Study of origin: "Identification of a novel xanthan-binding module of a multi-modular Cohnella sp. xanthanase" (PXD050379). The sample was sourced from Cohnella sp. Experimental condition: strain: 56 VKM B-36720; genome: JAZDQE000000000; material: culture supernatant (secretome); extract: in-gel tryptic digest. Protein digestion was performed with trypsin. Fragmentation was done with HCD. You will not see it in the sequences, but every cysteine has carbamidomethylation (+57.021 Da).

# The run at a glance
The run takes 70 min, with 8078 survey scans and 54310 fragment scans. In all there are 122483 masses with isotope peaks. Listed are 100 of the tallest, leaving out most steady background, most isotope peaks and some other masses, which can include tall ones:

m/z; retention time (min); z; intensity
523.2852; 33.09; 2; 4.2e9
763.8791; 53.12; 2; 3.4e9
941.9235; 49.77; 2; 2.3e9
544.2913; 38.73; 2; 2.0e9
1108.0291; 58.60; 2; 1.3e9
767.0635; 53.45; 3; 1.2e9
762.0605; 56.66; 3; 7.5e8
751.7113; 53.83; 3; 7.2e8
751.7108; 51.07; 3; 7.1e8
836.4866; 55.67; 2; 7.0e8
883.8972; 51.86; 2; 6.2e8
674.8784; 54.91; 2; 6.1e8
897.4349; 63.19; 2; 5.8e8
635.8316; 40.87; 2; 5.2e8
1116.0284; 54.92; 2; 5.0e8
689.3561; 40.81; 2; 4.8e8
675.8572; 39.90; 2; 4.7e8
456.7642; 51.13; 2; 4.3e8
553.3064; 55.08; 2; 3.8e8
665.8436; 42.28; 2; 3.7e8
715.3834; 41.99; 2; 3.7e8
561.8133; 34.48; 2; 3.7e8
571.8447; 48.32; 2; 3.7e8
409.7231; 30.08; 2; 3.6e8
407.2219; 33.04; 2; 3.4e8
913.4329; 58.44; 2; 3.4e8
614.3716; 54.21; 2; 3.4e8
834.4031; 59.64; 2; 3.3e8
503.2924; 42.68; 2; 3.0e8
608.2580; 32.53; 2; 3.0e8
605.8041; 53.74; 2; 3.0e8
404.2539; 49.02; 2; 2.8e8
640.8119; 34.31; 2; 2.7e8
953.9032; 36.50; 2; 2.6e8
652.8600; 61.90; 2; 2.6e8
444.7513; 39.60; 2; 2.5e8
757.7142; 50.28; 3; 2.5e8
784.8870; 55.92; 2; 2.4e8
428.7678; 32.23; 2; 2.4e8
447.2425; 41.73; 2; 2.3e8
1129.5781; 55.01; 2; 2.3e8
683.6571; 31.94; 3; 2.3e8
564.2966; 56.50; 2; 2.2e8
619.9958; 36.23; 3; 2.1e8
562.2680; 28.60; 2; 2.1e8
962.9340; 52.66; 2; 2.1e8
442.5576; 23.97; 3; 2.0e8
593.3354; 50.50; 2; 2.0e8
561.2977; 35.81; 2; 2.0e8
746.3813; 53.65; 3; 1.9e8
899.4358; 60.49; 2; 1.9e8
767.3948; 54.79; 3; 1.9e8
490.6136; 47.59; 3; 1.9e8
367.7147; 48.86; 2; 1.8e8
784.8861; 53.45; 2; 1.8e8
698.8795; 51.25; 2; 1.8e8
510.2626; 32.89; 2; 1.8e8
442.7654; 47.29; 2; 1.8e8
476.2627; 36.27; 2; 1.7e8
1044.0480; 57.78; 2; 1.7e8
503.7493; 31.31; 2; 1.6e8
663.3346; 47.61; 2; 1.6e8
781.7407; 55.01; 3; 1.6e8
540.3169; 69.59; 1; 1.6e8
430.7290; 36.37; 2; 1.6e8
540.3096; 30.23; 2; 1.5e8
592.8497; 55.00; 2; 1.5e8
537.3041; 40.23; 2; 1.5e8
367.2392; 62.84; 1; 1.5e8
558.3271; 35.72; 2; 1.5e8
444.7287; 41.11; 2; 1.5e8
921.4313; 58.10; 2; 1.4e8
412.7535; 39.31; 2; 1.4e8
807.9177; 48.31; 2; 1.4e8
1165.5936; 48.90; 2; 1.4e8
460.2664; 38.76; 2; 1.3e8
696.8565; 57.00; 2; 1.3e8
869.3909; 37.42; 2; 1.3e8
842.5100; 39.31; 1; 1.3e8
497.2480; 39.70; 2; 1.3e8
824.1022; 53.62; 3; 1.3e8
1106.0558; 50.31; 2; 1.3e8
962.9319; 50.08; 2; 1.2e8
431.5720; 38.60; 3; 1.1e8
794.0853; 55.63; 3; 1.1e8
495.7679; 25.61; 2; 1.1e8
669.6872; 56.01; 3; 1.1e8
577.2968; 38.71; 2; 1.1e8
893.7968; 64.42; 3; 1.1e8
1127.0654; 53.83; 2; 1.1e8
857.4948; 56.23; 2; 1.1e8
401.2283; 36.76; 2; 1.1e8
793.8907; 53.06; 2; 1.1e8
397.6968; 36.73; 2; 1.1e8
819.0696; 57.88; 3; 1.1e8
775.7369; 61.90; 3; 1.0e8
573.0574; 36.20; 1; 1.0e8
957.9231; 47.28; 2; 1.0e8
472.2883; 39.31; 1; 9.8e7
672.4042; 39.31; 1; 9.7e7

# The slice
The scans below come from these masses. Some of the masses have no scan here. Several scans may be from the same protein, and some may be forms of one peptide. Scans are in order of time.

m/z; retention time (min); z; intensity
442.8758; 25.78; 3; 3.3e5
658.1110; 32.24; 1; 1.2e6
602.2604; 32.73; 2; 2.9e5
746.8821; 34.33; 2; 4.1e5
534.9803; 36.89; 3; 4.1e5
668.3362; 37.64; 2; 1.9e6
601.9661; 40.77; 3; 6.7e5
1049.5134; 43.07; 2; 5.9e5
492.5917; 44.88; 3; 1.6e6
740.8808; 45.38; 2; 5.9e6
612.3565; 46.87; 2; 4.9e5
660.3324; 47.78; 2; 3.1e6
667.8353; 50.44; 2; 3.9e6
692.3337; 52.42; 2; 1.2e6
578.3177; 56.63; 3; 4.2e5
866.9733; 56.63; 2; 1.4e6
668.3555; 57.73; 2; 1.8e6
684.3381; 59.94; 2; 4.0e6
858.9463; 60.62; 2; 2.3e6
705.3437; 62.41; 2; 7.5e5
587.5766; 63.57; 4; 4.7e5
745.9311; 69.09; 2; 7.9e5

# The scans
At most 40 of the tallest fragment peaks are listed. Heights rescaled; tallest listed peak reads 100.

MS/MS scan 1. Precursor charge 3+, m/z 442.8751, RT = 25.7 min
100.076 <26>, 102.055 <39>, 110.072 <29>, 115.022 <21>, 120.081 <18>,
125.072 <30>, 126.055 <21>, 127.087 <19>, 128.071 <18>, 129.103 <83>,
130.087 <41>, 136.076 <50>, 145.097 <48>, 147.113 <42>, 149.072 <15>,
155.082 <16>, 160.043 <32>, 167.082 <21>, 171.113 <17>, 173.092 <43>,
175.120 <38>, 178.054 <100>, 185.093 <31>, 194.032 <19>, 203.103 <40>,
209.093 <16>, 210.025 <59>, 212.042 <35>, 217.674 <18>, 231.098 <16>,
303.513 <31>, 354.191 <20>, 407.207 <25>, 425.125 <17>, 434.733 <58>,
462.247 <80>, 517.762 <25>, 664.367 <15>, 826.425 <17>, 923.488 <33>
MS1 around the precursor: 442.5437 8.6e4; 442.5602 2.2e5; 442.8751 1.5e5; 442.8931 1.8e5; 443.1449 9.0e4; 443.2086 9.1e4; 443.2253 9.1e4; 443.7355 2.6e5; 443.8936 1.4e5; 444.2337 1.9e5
Candidates: unidentified

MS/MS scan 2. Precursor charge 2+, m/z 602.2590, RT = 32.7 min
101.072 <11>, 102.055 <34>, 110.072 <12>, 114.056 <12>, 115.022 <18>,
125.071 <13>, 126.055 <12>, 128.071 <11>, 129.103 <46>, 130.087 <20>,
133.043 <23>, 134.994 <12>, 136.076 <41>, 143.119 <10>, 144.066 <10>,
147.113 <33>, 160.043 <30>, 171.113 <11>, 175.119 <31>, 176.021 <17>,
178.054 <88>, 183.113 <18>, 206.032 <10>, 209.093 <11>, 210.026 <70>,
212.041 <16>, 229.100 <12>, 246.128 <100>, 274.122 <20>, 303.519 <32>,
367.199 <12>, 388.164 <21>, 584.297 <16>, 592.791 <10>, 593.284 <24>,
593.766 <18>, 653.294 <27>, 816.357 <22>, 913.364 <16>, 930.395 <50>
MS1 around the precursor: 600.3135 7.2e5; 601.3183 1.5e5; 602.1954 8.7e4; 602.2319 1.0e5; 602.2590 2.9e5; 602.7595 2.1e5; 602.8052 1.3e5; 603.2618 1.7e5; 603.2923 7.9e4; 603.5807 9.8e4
Candidates:
- CLNYGNDGYK (confident)
Protein: YerC/YecD family TrpR-related protein (KB449_24375, A0ABT6TMM9, Cohnella hashimotonis)
Fragment assignments: 129.103 y1-H2O; 130.087 y1-NH3; 133.043 a1; 136.076 immonium Y; 147.113 y1; 246.128 a2; 274.122 b2; 367.199 y3; 388.164 b3; 653.294 y6; 816.357 y7; 913.364 y8-NH3; 930.395 y8

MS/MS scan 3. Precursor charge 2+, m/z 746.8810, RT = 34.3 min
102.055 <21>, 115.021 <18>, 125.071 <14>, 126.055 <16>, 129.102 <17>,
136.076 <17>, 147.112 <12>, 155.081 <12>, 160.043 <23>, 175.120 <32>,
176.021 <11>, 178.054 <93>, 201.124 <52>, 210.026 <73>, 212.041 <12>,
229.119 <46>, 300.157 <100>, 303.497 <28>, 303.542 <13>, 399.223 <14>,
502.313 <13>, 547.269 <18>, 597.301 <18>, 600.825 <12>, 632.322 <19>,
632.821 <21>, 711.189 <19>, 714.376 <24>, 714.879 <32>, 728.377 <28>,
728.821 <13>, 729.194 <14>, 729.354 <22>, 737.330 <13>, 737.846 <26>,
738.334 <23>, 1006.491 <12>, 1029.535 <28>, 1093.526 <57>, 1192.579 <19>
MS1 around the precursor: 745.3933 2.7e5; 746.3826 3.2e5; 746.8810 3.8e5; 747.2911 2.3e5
Candidates:
- DIAVSEM[Oxidation]VEQAKR via the M+1 peak (confident)
Protein: UPF0145 protein KB449_12085 (KB449_12085, A0ABT6TG73, Cohnella hashimotonis)
Fragment assignments: 102.055 immonium E; 175.120 y1; 201.124 a2; 229.119 b2; 300.157 b3; 399.223 b4; 502.313 y4; 547.269 y9^2; 632.322 y11^2; 632.821 y11^2 13C; 714.376 parent-CH4SO^2; 714.879 parent-CH4SO^2 13C; 1006.491 y8; 1029.535 y9-CH4SO; 1093.526 y9; 1192.579 y10

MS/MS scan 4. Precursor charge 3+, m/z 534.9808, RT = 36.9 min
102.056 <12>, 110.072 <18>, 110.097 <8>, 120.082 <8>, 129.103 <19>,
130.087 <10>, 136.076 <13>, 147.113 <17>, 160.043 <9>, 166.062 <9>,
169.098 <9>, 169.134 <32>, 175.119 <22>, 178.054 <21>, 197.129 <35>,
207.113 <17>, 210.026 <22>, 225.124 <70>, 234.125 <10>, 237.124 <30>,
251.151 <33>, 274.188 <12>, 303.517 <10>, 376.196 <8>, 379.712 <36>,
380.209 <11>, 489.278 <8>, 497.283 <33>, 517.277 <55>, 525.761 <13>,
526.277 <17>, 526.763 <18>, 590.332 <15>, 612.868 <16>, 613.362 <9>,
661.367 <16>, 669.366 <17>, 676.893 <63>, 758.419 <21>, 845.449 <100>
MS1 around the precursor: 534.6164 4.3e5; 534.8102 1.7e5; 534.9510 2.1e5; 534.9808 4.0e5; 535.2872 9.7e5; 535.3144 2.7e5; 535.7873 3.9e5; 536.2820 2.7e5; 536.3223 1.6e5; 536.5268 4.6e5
Candidates:
- LHQIRPLNIGQASR (possible)
Protein: tRNA uridine 5-carboxymethylaminomethyl modification enzyme MnmG (mnmG, A0ABT6TRQ7, Cohnella hashimotonis), if the peptide is right
Fragment assignments: 110.072 immonium H; 175.119 y1; 251.151 b2; 497.283 y13^3; 612.868 y11^2; 676.893 y12^2

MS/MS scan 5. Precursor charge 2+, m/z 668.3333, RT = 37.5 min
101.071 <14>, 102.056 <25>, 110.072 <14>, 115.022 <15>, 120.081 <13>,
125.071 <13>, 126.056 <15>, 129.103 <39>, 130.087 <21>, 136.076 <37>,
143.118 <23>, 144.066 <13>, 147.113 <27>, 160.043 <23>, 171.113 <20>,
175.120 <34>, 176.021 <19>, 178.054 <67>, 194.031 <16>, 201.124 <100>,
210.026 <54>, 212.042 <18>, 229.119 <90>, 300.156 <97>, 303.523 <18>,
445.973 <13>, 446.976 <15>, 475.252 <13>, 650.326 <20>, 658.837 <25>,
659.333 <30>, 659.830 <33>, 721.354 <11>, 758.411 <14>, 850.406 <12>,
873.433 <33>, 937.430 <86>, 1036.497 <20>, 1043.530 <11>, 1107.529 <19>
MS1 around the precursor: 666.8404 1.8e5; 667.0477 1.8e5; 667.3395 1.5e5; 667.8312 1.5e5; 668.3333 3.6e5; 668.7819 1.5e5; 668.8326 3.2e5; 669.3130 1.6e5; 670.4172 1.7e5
Candidates:
- DIAVSEM[Oxidation]VEQAK (confident)
Protein: UPF0145 protein KB449_12085 (KB449_12085, A0ABT6TG73, Cohnella hashimotonis)
Fragment assignments: 101.071 immonium Q; 102.056 immonium E; 129.103 y1-H2O; 130.087 y1-NH3; 143.118 internal-AV-CO; 147.113 y1; 171.113 internal-AV; 201.124 a2; 229.119 b2; 300.156 b3; 475.252 y4; 721.354 y6; 850.406 y7; 873.433 y8-CH4SO; 937.430 y8; 1036.497 y9; 1107.529 y10

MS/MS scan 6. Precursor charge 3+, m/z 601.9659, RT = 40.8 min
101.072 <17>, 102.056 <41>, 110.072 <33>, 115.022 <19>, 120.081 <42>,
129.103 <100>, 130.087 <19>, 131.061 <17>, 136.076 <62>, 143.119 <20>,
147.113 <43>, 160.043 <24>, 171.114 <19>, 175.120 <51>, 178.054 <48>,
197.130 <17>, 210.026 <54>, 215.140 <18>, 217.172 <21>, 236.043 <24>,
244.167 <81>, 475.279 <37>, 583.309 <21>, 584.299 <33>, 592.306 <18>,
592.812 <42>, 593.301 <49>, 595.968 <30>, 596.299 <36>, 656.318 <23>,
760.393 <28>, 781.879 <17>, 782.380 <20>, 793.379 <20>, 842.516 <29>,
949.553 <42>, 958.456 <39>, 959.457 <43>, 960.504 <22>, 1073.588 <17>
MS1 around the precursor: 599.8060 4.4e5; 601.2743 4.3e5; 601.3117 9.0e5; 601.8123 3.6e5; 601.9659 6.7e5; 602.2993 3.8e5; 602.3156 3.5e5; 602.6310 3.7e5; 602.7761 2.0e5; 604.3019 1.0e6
Candidates:
- QLGTSYLTFHGAEHSR (possible)
Protein: HD domain-containing protein (KB449_31160, A0ABT6TTC7, Cohnella hashimotonis), if the peptide is right
Fragment assignments: 101.072 a1; 102.056 immonium E; 110.072 immonium H; 120.081 immonium F; 136.076 immonium Y; 175.120 y1; 595.968 parent-H2O^3; 596.299 parent-NH3^3; 656.318 y6; 781.879 y14^2; 782.380 y14^2 13C; 793.379 y7

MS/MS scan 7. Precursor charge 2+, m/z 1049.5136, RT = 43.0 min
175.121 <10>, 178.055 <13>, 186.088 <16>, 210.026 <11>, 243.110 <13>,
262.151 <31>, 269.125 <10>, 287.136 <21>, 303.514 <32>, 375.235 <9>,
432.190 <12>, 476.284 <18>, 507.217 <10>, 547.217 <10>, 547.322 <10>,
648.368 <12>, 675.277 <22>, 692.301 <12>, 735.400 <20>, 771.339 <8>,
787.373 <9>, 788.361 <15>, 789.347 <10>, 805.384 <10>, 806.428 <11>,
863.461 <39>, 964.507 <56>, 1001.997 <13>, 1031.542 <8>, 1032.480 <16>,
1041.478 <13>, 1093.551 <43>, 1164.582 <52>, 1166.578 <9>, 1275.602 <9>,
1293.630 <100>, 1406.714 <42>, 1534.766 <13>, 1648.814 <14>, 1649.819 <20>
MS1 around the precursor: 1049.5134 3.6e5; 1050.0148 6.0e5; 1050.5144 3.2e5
Candidates:
- GQTYNQIEAETGASTATISR (confident)
Protein: YerC/YecD family TrpR-related protein (KB449_24375, A0ABT6TMM9, Cohnella hashimotonis)
Fragment assignments: 175.121 y1; 186.088 b2; 243.110 internal-NQ; 262.151 y2; 269.125 b3-H2O; 287.136 b3; 375.235 y3; 432.190 b4-H2O; 476.284 y4; 507.217 internal-QTYN; 547.217 b5-NH3; 547.322 y5; 648.368 y6; 675.277 b6-NH3; 692.301 b6; 735.400 y7; 787.373 b7-H2O; 788.361 b7-NH3; 805.384 b7; 863.461 y9; 964.507 y10; 1093.551 y11; 1164.582 y12; 1293.630 y13; 1406.714 y14; 1534.766 y15; 1648.814 y16; 1649.819 y16 13C

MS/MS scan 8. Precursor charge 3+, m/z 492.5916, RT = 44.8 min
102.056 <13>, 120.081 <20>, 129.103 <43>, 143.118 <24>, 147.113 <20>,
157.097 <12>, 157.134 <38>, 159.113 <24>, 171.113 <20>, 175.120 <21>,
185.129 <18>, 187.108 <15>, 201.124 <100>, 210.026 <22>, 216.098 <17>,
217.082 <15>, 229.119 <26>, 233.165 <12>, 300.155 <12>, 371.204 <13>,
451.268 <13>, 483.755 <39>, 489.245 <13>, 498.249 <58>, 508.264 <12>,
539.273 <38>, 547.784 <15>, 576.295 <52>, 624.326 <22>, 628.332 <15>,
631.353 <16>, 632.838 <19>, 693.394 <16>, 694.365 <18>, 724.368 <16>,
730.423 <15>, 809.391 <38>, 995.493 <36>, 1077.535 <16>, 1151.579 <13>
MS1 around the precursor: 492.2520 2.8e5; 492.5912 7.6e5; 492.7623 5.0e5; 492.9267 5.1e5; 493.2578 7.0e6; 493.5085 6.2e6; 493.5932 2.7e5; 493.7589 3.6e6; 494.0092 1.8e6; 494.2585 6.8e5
Relative to scan 5, the neutral mass is about 140.10 Da heavier. Shared peaks include that scan's b2 and b3. Moved by the same mass: scan 5's y8 to 1077.535 (y9 here).
Candidates:
- DIAVSEMVEQAKR (confident)
Protein: UPF0145 protein KB449_12085 (KB449_12085, A0ABT6TG73, Cohnella hashimotonis)
Fragment assignments: 102.056 immonium E; 175.120 y1; 201.124 a2; 229.119 b2; 300.155 b3; 539.273 y9^2; 624.326 y11^2; 631.353 y5; 730.423 y6; 1077.535 y9

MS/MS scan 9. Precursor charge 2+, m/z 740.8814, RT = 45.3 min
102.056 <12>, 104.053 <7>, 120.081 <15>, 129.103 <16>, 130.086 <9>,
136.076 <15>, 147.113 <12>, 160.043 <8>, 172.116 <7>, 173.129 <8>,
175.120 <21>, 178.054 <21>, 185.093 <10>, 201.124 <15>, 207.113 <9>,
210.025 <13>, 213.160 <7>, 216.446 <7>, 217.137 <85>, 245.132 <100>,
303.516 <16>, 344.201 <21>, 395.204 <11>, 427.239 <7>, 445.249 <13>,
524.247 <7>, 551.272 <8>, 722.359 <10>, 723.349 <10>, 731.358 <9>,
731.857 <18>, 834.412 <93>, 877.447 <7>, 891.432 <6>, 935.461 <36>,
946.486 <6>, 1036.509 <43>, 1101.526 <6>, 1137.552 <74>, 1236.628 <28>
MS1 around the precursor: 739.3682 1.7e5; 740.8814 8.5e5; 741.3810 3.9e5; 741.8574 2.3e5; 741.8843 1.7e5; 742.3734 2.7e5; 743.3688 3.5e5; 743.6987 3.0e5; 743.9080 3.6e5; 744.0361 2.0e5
Candidates:
- MLVTTTPNVEGYR (confident)
Protein: UPF0145 protein KB449_12085 (KB449_12085, A0ABT6TG73, Cohnella hashimotonis)
Fragment assignments: 102.056 immonium E; 104.053 immonium M; 136.076 immonium Y; 173.129 internal-VT-CO; 175.120 y1; 201.124 internal-VT; 213.160 internal-LV; 217.137 a2; 245.132 b2; 344.201 b3; 395.204 y3; 427.239 b4-H2O; 445.249 b4; 524.247 y4; 834.412 y7; 935.461 y8; 1036.509 y9; 1137.552 y10; 1236.628 y11

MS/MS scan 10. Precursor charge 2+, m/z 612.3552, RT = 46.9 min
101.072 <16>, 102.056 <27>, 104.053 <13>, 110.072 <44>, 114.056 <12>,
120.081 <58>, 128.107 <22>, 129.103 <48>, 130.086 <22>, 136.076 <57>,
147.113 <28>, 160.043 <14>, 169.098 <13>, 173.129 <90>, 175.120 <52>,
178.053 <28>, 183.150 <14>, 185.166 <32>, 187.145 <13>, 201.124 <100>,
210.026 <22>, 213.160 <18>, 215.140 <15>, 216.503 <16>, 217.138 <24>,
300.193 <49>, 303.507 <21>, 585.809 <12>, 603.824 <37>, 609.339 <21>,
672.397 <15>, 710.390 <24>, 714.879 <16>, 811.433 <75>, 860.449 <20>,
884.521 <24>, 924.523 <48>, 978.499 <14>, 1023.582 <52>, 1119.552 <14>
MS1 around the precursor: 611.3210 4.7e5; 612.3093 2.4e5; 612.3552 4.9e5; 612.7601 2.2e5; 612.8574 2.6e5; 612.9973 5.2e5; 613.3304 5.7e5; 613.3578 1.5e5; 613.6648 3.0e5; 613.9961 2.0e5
Candidates:
- TVVITTGTYLR (confident)
Protein: tRNA uridine 5-carboxymethylaminomethyl modification enzyme MnmG (mnmG, A0ABT6TRQ7, Cohnella hashimotonis)
Fragment assignments: 136.076 immonium Y; 173.129 a2; 175.120 y1; 185.166 internal-VI-CO; 187.145 internal-IT-CO; 201.124 b2; 213.160 internal-VI; 215.140 internal-IT; 300.193 b3; 609.339 y5; 672.397 b7; 710.390 y6; 811.433 y7; 924.523 y8; 1023.582 y9

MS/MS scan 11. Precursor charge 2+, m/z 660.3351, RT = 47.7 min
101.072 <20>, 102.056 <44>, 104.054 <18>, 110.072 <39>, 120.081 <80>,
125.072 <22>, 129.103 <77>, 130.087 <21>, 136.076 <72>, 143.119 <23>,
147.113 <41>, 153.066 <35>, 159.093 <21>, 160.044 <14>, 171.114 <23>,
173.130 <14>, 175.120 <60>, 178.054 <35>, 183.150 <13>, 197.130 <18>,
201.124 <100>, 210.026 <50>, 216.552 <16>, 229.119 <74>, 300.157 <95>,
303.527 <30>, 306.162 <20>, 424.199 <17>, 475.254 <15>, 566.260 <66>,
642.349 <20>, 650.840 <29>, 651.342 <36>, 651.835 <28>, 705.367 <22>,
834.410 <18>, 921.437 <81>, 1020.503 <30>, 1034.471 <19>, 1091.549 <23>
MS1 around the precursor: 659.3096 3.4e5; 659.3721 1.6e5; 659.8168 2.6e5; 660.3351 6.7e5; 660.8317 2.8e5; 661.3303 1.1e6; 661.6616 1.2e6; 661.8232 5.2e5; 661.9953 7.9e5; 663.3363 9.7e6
Against scan 5, the neutral mass is about 16.00 Da lighter. Shared peaks include scan 5's b2, b3, y1 and y4. Shifted by that mass: that scan's y6 to 705.367, y7 to 834.410, y8 to 921.437, y9 to 1020.503, y10 to 1091.549.
Candidates:
- DIAVSEMVEQAK (confident)
Protein: UPF0145 protein KB449_12085 (KB449_12085, A0ABT6TG73, Cohnella hashimotonis)
Fragment assignments: 101.072 immonium Q; 102.056 immonium E; 104.054 immonium M; 129.103 y1-H2O; 130.087 y1-NH3; 147.113 y1; 201.124 a2; 229.119 b2; 300.157 b3; 475.254 y4; 705.367 y6; 834.410 y7; 921.437 y8; 1020.503 y9; 1091.549 y10

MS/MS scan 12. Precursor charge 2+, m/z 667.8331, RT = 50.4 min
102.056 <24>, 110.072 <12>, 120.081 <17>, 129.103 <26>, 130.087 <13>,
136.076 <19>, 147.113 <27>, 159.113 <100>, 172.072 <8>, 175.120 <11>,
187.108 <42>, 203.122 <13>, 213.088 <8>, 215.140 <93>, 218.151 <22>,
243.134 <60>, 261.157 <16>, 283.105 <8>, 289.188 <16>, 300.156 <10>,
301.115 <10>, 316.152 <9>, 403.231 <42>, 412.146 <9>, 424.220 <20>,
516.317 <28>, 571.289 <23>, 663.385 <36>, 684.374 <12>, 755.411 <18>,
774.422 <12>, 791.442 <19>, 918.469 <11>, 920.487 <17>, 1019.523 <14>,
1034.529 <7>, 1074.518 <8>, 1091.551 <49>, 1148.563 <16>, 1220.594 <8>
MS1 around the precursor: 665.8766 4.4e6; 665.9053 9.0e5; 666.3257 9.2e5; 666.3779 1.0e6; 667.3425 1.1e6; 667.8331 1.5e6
Candidates:
- SVETYALFYNK (probable)
Protein: Maltodextrin-binding protein (DFP98_13631, A0A3D9I6T7, Cohnella phaseoli)
Fragment assignments: 102.056 immonium E; 120.081 immonium F; 129.103 y1-H2O; 130.087 y1-NH3; 136.076 immonium Y; 147.113 y1; 159.113 a2; 187.108 b2; 261.157 y2; 316.152 b3; 424.220 y3; 571.289 y4; 684.374 y5; 755.411 y6; 918.469 y7; 1019.523 y8; 1074.518 b9; 1148.563 y9

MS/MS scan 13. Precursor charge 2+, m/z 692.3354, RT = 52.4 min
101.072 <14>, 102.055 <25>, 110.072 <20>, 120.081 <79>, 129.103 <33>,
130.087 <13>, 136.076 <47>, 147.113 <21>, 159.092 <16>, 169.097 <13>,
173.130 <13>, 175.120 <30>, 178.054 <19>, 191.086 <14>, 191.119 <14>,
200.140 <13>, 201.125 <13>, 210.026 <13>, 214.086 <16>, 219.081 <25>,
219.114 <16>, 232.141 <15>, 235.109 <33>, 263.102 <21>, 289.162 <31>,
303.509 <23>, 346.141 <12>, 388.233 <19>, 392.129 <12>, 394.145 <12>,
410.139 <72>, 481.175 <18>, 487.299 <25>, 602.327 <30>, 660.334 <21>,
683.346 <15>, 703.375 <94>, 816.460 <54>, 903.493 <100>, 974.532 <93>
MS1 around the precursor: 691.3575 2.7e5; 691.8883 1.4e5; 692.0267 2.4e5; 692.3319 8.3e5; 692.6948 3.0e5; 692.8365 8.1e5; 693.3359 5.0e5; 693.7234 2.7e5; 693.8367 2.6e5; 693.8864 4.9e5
Candidates:
- DFM[Oxidation]ASITDVVGGR (confident)
Protein: UPF0145 protein KB449_12085 (KB449_12085, A0ABT6TG73, Cohnella hashimotonis)
Fragment assignments: 120.081 immonium F; 173.130 internal-SI-CO; 175.120 y1; 191.086 internal-M[Oxidation]A-CO; 201.125 internal-SI; 219.081 internal-M[Oxidation]A; 232.141 y2; 235.109 a2; 263.102 b2; 289.162 y3; 346.141 b3-CH4SO; 388.233 y4; 392.129 b3-H2O; 410.139 b3; 481.175 b4; 487.299 y5; 602.327 y6; 660.334 parent-CH4SO^2; 703.375 y7; 816.460 y8; 903.493 y9; 974.532 y10

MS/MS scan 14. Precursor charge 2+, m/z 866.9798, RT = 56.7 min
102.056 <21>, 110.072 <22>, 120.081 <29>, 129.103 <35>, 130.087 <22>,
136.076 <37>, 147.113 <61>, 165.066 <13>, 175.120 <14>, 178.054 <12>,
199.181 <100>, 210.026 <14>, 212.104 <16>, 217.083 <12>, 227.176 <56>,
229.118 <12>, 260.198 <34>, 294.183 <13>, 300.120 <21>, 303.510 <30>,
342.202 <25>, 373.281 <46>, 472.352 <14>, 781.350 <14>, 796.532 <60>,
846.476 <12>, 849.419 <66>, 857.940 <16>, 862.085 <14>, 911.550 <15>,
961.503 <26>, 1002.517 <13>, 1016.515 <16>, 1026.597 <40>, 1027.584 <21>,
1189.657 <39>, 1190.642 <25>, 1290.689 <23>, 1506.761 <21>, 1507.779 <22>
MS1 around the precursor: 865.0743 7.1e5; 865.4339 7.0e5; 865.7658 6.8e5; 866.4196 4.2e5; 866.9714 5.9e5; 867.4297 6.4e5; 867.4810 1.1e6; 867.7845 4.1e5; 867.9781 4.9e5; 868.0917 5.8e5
Candidates:
- LLDTTYDDPNLVLIK (confident)
Protein: Pyridoxamine 5'-phosphate oxidase family protein (KB449_33390, A0ABT6TU90, Cohnella hashimotonis)
Fragment assignments: 129.103 y1-H2O; 130.087 y1-NH3; 136.076 immonium Y; 147.113 y1; 199.181 a2; 212.104 internal-PN; 217.083 internal-DT; 227.176 b2; 229.118 internal-LD; 260.198 y2; 342.202 b3; 373.281 y3; 472.352 y4; 796.532 y7; 911.550 y8; 1026.597 y9; 1189.657 y10; 1290.689 y11; 1506.761 y13

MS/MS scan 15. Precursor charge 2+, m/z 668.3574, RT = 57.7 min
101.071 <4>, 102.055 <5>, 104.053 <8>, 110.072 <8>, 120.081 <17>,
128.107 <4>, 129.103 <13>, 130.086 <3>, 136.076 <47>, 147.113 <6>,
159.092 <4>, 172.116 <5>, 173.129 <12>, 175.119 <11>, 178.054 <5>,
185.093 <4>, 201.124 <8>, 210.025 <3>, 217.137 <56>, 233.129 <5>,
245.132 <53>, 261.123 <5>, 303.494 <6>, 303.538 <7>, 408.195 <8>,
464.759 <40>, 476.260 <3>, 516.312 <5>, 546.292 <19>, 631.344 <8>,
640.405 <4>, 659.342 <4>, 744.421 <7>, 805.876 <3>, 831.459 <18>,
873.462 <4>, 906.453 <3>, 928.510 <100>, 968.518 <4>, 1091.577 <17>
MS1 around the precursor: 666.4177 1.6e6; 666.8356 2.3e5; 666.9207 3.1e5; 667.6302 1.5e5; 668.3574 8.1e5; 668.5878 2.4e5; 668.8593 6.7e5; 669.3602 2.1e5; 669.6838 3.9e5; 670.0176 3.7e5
Candidates:
- MLYPSIDELVR (confident)
Protein: DNA-directed RNA polymerase subunit omega (rpoZ, A0ABT6TKH6, Cohnella hashimotonis)
Fragment assignments: 102.055 immonium E; 104.053 immonium M; 136.076 immonium Y; 173.129 internal-SI-CO; 175.119 y1; 185.093 internal-PS; 201.124 internal-SI; 217.137 a2; 233.129 internal-YP-CO; 245.132 b2; 261.123 internal-YP; 408.195 b3; 464.759 y8^2; 516.312 y4; 546.292 y9^2; 631.344 y5; 659.342 parent-H2O^2; 744.421 y6; 831.459 y7; 928.510 y8; 1091.577 y9

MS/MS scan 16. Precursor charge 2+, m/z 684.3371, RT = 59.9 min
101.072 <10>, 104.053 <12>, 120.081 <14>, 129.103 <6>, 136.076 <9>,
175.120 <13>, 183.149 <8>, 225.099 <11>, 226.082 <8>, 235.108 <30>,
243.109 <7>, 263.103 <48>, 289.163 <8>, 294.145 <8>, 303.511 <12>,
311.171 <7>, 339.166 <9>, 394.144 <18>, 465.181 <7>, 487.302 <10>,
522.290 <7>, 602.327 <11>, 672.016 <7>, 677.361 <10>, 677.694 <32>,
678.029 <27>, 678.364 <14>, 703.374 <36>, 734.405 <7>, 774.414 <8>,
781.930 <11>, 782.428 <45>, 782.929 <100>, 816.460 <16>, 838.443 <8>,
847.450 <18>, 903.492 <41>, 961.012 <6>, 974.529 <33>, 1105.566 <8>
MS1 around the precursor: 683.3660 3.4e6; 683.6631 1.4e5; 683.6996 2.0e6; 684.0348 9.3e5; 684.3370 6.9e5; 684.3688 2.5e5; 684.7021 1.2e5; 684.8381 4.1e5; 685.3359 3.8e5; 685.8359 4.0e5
Relative to scan 13, the neutral mass is about 16.00 Da lighter. Shared peaks include that scan's y1, y3, y5, y6, y7, y8, y9 and y10. Shifted by that mass: scan 13's b3 to 394.144, b4 to 465.181.
Candidates:
- DFMASITDVVGGR (confident)
Protein: UPF0145 protein KB449_12085 (KB449_12085, A0ABT6TG73, Cohnella hashimotonis)
Fragment assignments: 104.053 immonium M; 120.081 immonium F; 175.120 y1; 235.108 a2; 263.103 b2; 289.163 y3; 394.144 b3; 465.181 b4; 487.302 y5; 602.327 y6; 703.374 y7; 816.460 y8; 903.492 y9; 974.529 y10; 1105.566 y11

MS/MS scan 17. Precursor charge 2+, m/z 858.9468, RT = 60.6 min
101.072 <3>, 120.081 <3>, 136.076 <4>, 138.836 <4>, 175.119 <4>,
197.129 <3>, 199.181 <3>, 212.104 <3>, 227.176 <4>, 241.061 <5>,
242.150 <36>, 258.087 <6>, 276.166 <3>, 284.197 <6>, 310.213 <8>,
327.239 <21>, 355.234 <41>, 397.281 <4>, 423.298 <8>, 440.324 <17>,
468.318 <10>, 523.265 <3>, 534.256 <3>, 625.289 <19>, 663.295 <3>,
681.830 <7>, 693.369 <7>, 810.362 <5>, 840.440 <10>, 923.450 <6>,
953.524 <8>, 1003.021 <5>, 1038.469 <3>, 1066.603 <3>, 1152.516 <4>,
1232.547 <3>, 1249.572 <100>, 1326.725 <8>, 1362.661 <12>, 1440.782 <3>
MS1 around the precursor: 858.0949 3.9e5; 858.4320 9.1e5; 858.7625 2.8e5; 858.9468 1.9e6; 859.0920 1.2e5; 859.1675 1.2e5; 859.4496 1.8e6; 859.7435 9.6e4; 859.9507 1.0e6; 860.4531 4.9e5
Candidates: unassigned

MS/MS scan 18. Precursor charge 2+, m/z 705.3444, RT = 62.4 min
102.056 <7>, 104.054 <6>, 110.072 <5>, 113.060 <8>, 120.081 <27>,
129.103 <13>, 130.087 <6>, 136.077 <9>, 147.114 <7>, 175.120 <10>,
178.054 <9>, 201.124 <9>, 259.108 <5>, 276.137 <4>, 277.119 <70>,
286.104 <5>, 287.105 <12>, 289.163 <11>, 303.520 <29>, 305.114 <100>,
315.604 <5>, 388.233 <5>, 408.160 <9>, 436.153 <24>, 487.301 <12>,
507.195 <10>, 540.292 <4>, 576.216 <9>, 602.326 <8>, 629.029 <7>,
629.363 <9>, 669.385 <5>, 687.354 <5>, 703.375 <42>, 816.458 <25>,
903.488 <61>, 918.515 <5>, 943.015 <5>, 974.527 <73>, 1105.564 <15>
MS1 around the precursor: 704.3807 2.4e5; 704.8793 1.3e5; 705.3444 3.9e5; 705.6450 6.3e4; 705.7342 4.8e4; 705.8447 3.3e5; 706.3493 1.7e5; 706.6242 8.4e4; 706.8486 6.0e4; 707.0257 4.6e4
Relative to scan 16, this peptide measures about 42.01 Da heavier. Shared peaks include scan 16's y3, y5, y6, y7, y8, y9, y10 and y11. Moved by the same mass: scan 16's b2 to 305.114, b3 to 436.153, b4 to 507.195.
Candidates:
- [Acetyl]-DFMASITDVVGGR (likely)
Protein: UPF0145 protein KB449_12085 (KB449_12085, A0ABT6TG73, Cohnella hashimotonis), if the peptide is right
Fragment assignments: 104.054 immonium M; 120.081 immonium F; 175.120 y1; 201.124 internal-SI; 277.119 a2; 287.105 b2-H2O; 289.163 y3; 305.114 b2; 388.233 y4; 408.160 a3; 436.153 b3; 487.301 y5; 507.195 b4; 576.216 b5-H2O; 602.326 y6; 703.375 y7; 816.458 y8; 903.488 y9; 974.527 y10; 1105.564 y11

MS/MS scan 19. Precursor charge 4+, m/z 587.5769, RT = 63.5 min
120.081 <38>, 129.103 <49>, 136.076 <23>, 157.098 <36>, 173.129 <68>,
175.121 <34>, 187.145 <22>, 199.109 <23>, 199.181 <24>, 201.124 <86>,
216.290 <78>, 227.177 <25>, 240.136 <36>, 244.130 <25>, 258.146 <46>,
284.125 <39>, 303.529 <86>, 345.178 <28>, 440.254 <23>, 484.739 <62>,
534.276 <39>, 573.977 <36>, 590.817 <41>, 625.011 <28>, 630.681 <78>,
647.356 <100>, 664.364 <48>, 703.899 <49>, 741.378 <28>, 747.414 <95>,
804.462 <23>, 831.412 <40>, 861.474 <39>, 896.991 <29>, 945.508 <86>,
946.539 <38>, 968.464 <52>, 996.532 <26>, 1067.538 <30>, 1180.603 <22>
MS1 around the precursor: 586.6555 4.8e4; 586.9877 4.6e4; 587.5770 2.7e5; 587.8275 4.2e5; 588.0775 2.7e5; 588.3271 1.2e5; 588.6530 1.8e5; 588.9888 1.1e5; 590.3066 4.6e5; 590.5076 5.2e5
Candidates:
- ISGVTPADLSILLVHLEHYNR (confident)
Protein: tRNA uridine 5-carboxymethylaminomethyl modification enzyme MnmG (mnmG, A0ABT6TRQ7, Cohnella hashimotonis)
Fragment assignments: 129.103 internal-GV-CO; 136.076 immonium Y; 157.098 internal-GV; 173.129 a2; 175.121 y1; 199.109 internal-TP; 199.181 internal-IL-CO; 201.124 b2; 227.177 internal-IL; 240.136 b3-H2O; 244.130 internal-SGV; 258.146 b3; 284.125 internal-PAD; 345.178 internal-SGVT; 440.254 b5-H2O; 484.739 y7^2; 534.276 y8^2; 590.817 y9^2; 630.681 y16^3; 647.356 y10^2; 664.364 y17^3; 703.899 y11^2; 741.378 b8; 747.414 y12^2; 831.412 y6; 861.474 y14^2; 896.991 y15^2; 945.508 y16^2; 968.464 y7; 1067.538 y8

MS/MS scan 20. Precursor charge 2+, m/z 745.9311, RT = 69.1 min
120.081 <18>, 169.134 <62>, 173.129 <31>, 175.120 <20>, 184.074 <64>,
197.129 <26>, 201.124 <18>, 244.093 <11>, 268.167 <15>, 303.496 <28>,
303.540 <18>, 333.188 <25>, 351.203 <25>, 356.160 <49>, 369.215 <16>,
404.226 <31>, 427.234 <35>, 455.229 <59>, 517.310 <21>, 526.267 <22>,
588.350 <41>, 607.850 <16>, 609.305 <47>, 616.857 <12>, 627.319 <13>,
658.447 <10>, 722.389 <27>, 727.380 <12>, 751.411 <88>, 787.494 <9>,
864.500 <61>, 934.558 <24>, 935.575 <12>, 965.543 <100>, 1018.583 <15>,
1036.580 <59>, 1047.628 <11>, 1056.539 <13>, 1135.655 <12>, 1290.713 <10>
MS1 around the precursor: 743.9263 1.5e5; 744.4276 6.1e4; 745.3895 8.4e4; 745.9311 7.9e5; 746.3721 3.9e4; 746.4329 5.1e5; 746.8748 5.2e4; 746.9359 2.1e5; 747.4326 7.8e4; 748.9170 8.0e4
Candidates:
- SIDQLFEAILTLK (likely)
Protein: YerC/YecD family TrpR-related protein (KB449_24375, A0ABT6TMM9, Cohnella hashimotonis), if the peptide is right
Fragment assignments: 120.081 immonium F; 173.129 a2; 201.124 b2; 588.350 y10^2; 658.447 y6; 787.494 y7; 934.558 y8; 1047.628 y9; 1290.713 y11

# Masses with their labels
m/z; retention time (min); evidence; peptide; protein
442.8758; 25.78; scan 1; unassigned; -
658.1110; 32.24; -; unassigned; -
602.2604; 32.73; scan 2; CLNYGNDGYK; YerC/YecD family TrpR-related protein (A0ABT6TMM9)
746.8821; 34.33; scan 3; DIAVSEM[Oxidation]VEQAKR via the M+1 peak; UPF0145 protein KB449_12085 (A0ABT6TG73)
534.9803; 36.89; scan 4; LHQIRPLNIGQASR (uncertain); mnmG, if the peptide is right
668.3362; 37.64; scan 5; DIAVSEM[Oxidation]VEQAK; UPF0145 protein KB449_12085 (A0ABT6TG73)
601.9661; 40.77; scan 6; QLGTSYLTFHGAEHSR (only a guess); HD domain-containing protein (A0ABT6TTC7), if the peptide is right
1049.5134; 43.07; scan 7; GQTYNQIEAETGASTATISR; YerC/YecD family TrpR-related protein (A0ABT6TMM9)
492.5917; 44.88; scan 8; DIAVSEMVEQAKR; UPF0145 protein KB449_12085 (A0ABT6TG73)
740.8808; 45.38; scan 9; MLVTTTPNVEGYR; UPF0145 protein KB449_12085 (A0ABT6TG73)
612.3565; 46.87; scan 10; TVVITTGTYLR; mnmG
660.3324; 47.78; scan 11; DIAVSEMVEQAK; UPF0145 protein KB449_12085 (A0ABT6TG73)
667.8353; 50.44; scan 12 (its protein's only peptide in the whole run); SVETYALFYNK; Maltodextrin-binding protein (A0A3D9I6T7) (rests on one peptide)
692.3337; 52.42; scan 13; DFM[Oxidation]ASITDVVGGR; UPF0145 protein KB449_12085 (A0ABT6TG73)
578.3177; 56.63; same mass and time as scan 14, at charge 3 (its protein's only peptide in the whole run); LLDTTYDDPNLVLIK; Pyridoxamine 5'-phosphate oxidase family protein (A0ABT6TU90) (rests on one peptide)
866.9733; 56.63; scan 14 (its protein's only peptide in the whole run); LLDTTYDDPNLVLIK; Pyridoxamine 5'-phosphate oxidase family protein (A0ABT6TU90) (rests on one peptide)
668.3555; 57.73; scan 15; MLYPSIDELVR; rpoZ
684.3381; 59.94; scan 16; DFMASITDVVGGR; UPF0145 protein KB449_12085 (A0ABT6TG73)
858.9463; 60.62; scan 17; unassigned; -
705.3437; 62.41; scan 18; [Acetyl]-DFMASITDVVGGR (uncertain); UPF0145 protein KB449_12085 (A0ABT6TG73), if the peptide is right
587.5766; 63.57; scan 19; ISGVTPADLSILLVHLEHYNR; mnmG
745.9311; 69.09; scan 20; SIDQLFEAILTLK (uncertain); YerC/YecD family TrpR-related protein (A0ABT6TMM9), if the peptide is right

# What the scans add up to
- Scans 2 and 7: 2 peptides of YerC/YecD family TrpR-related protein (KB449_24375, A0ABT6TMM9, Cohnella hashimotonis). These scans cover residues 56-75 and 79-88 of its 113 residues. Scan 20 may belong here too.
- Scans 3, 5, 8, 9, 11, 13 and 16: 4 peptides of UPF0145 protein KB449_12085 (KB449_12085, A0ABT6TG73, Cohnella hashimotonis). These scans cover residues 1-13, 34-46 and 59-71 of its 105 residues. Scan 18 may belong here too.
- Scans 10 and 19: 2 peptides of tRNA uridine 5-carboxymethylaminomethyl modification enzyme MnmG (mnmG, A0ABT6TRQ7, Cohnella hashimotonis). These scans cover residues 151-161 and 605-625 of its 632 residues. Scan 4 may belong here too.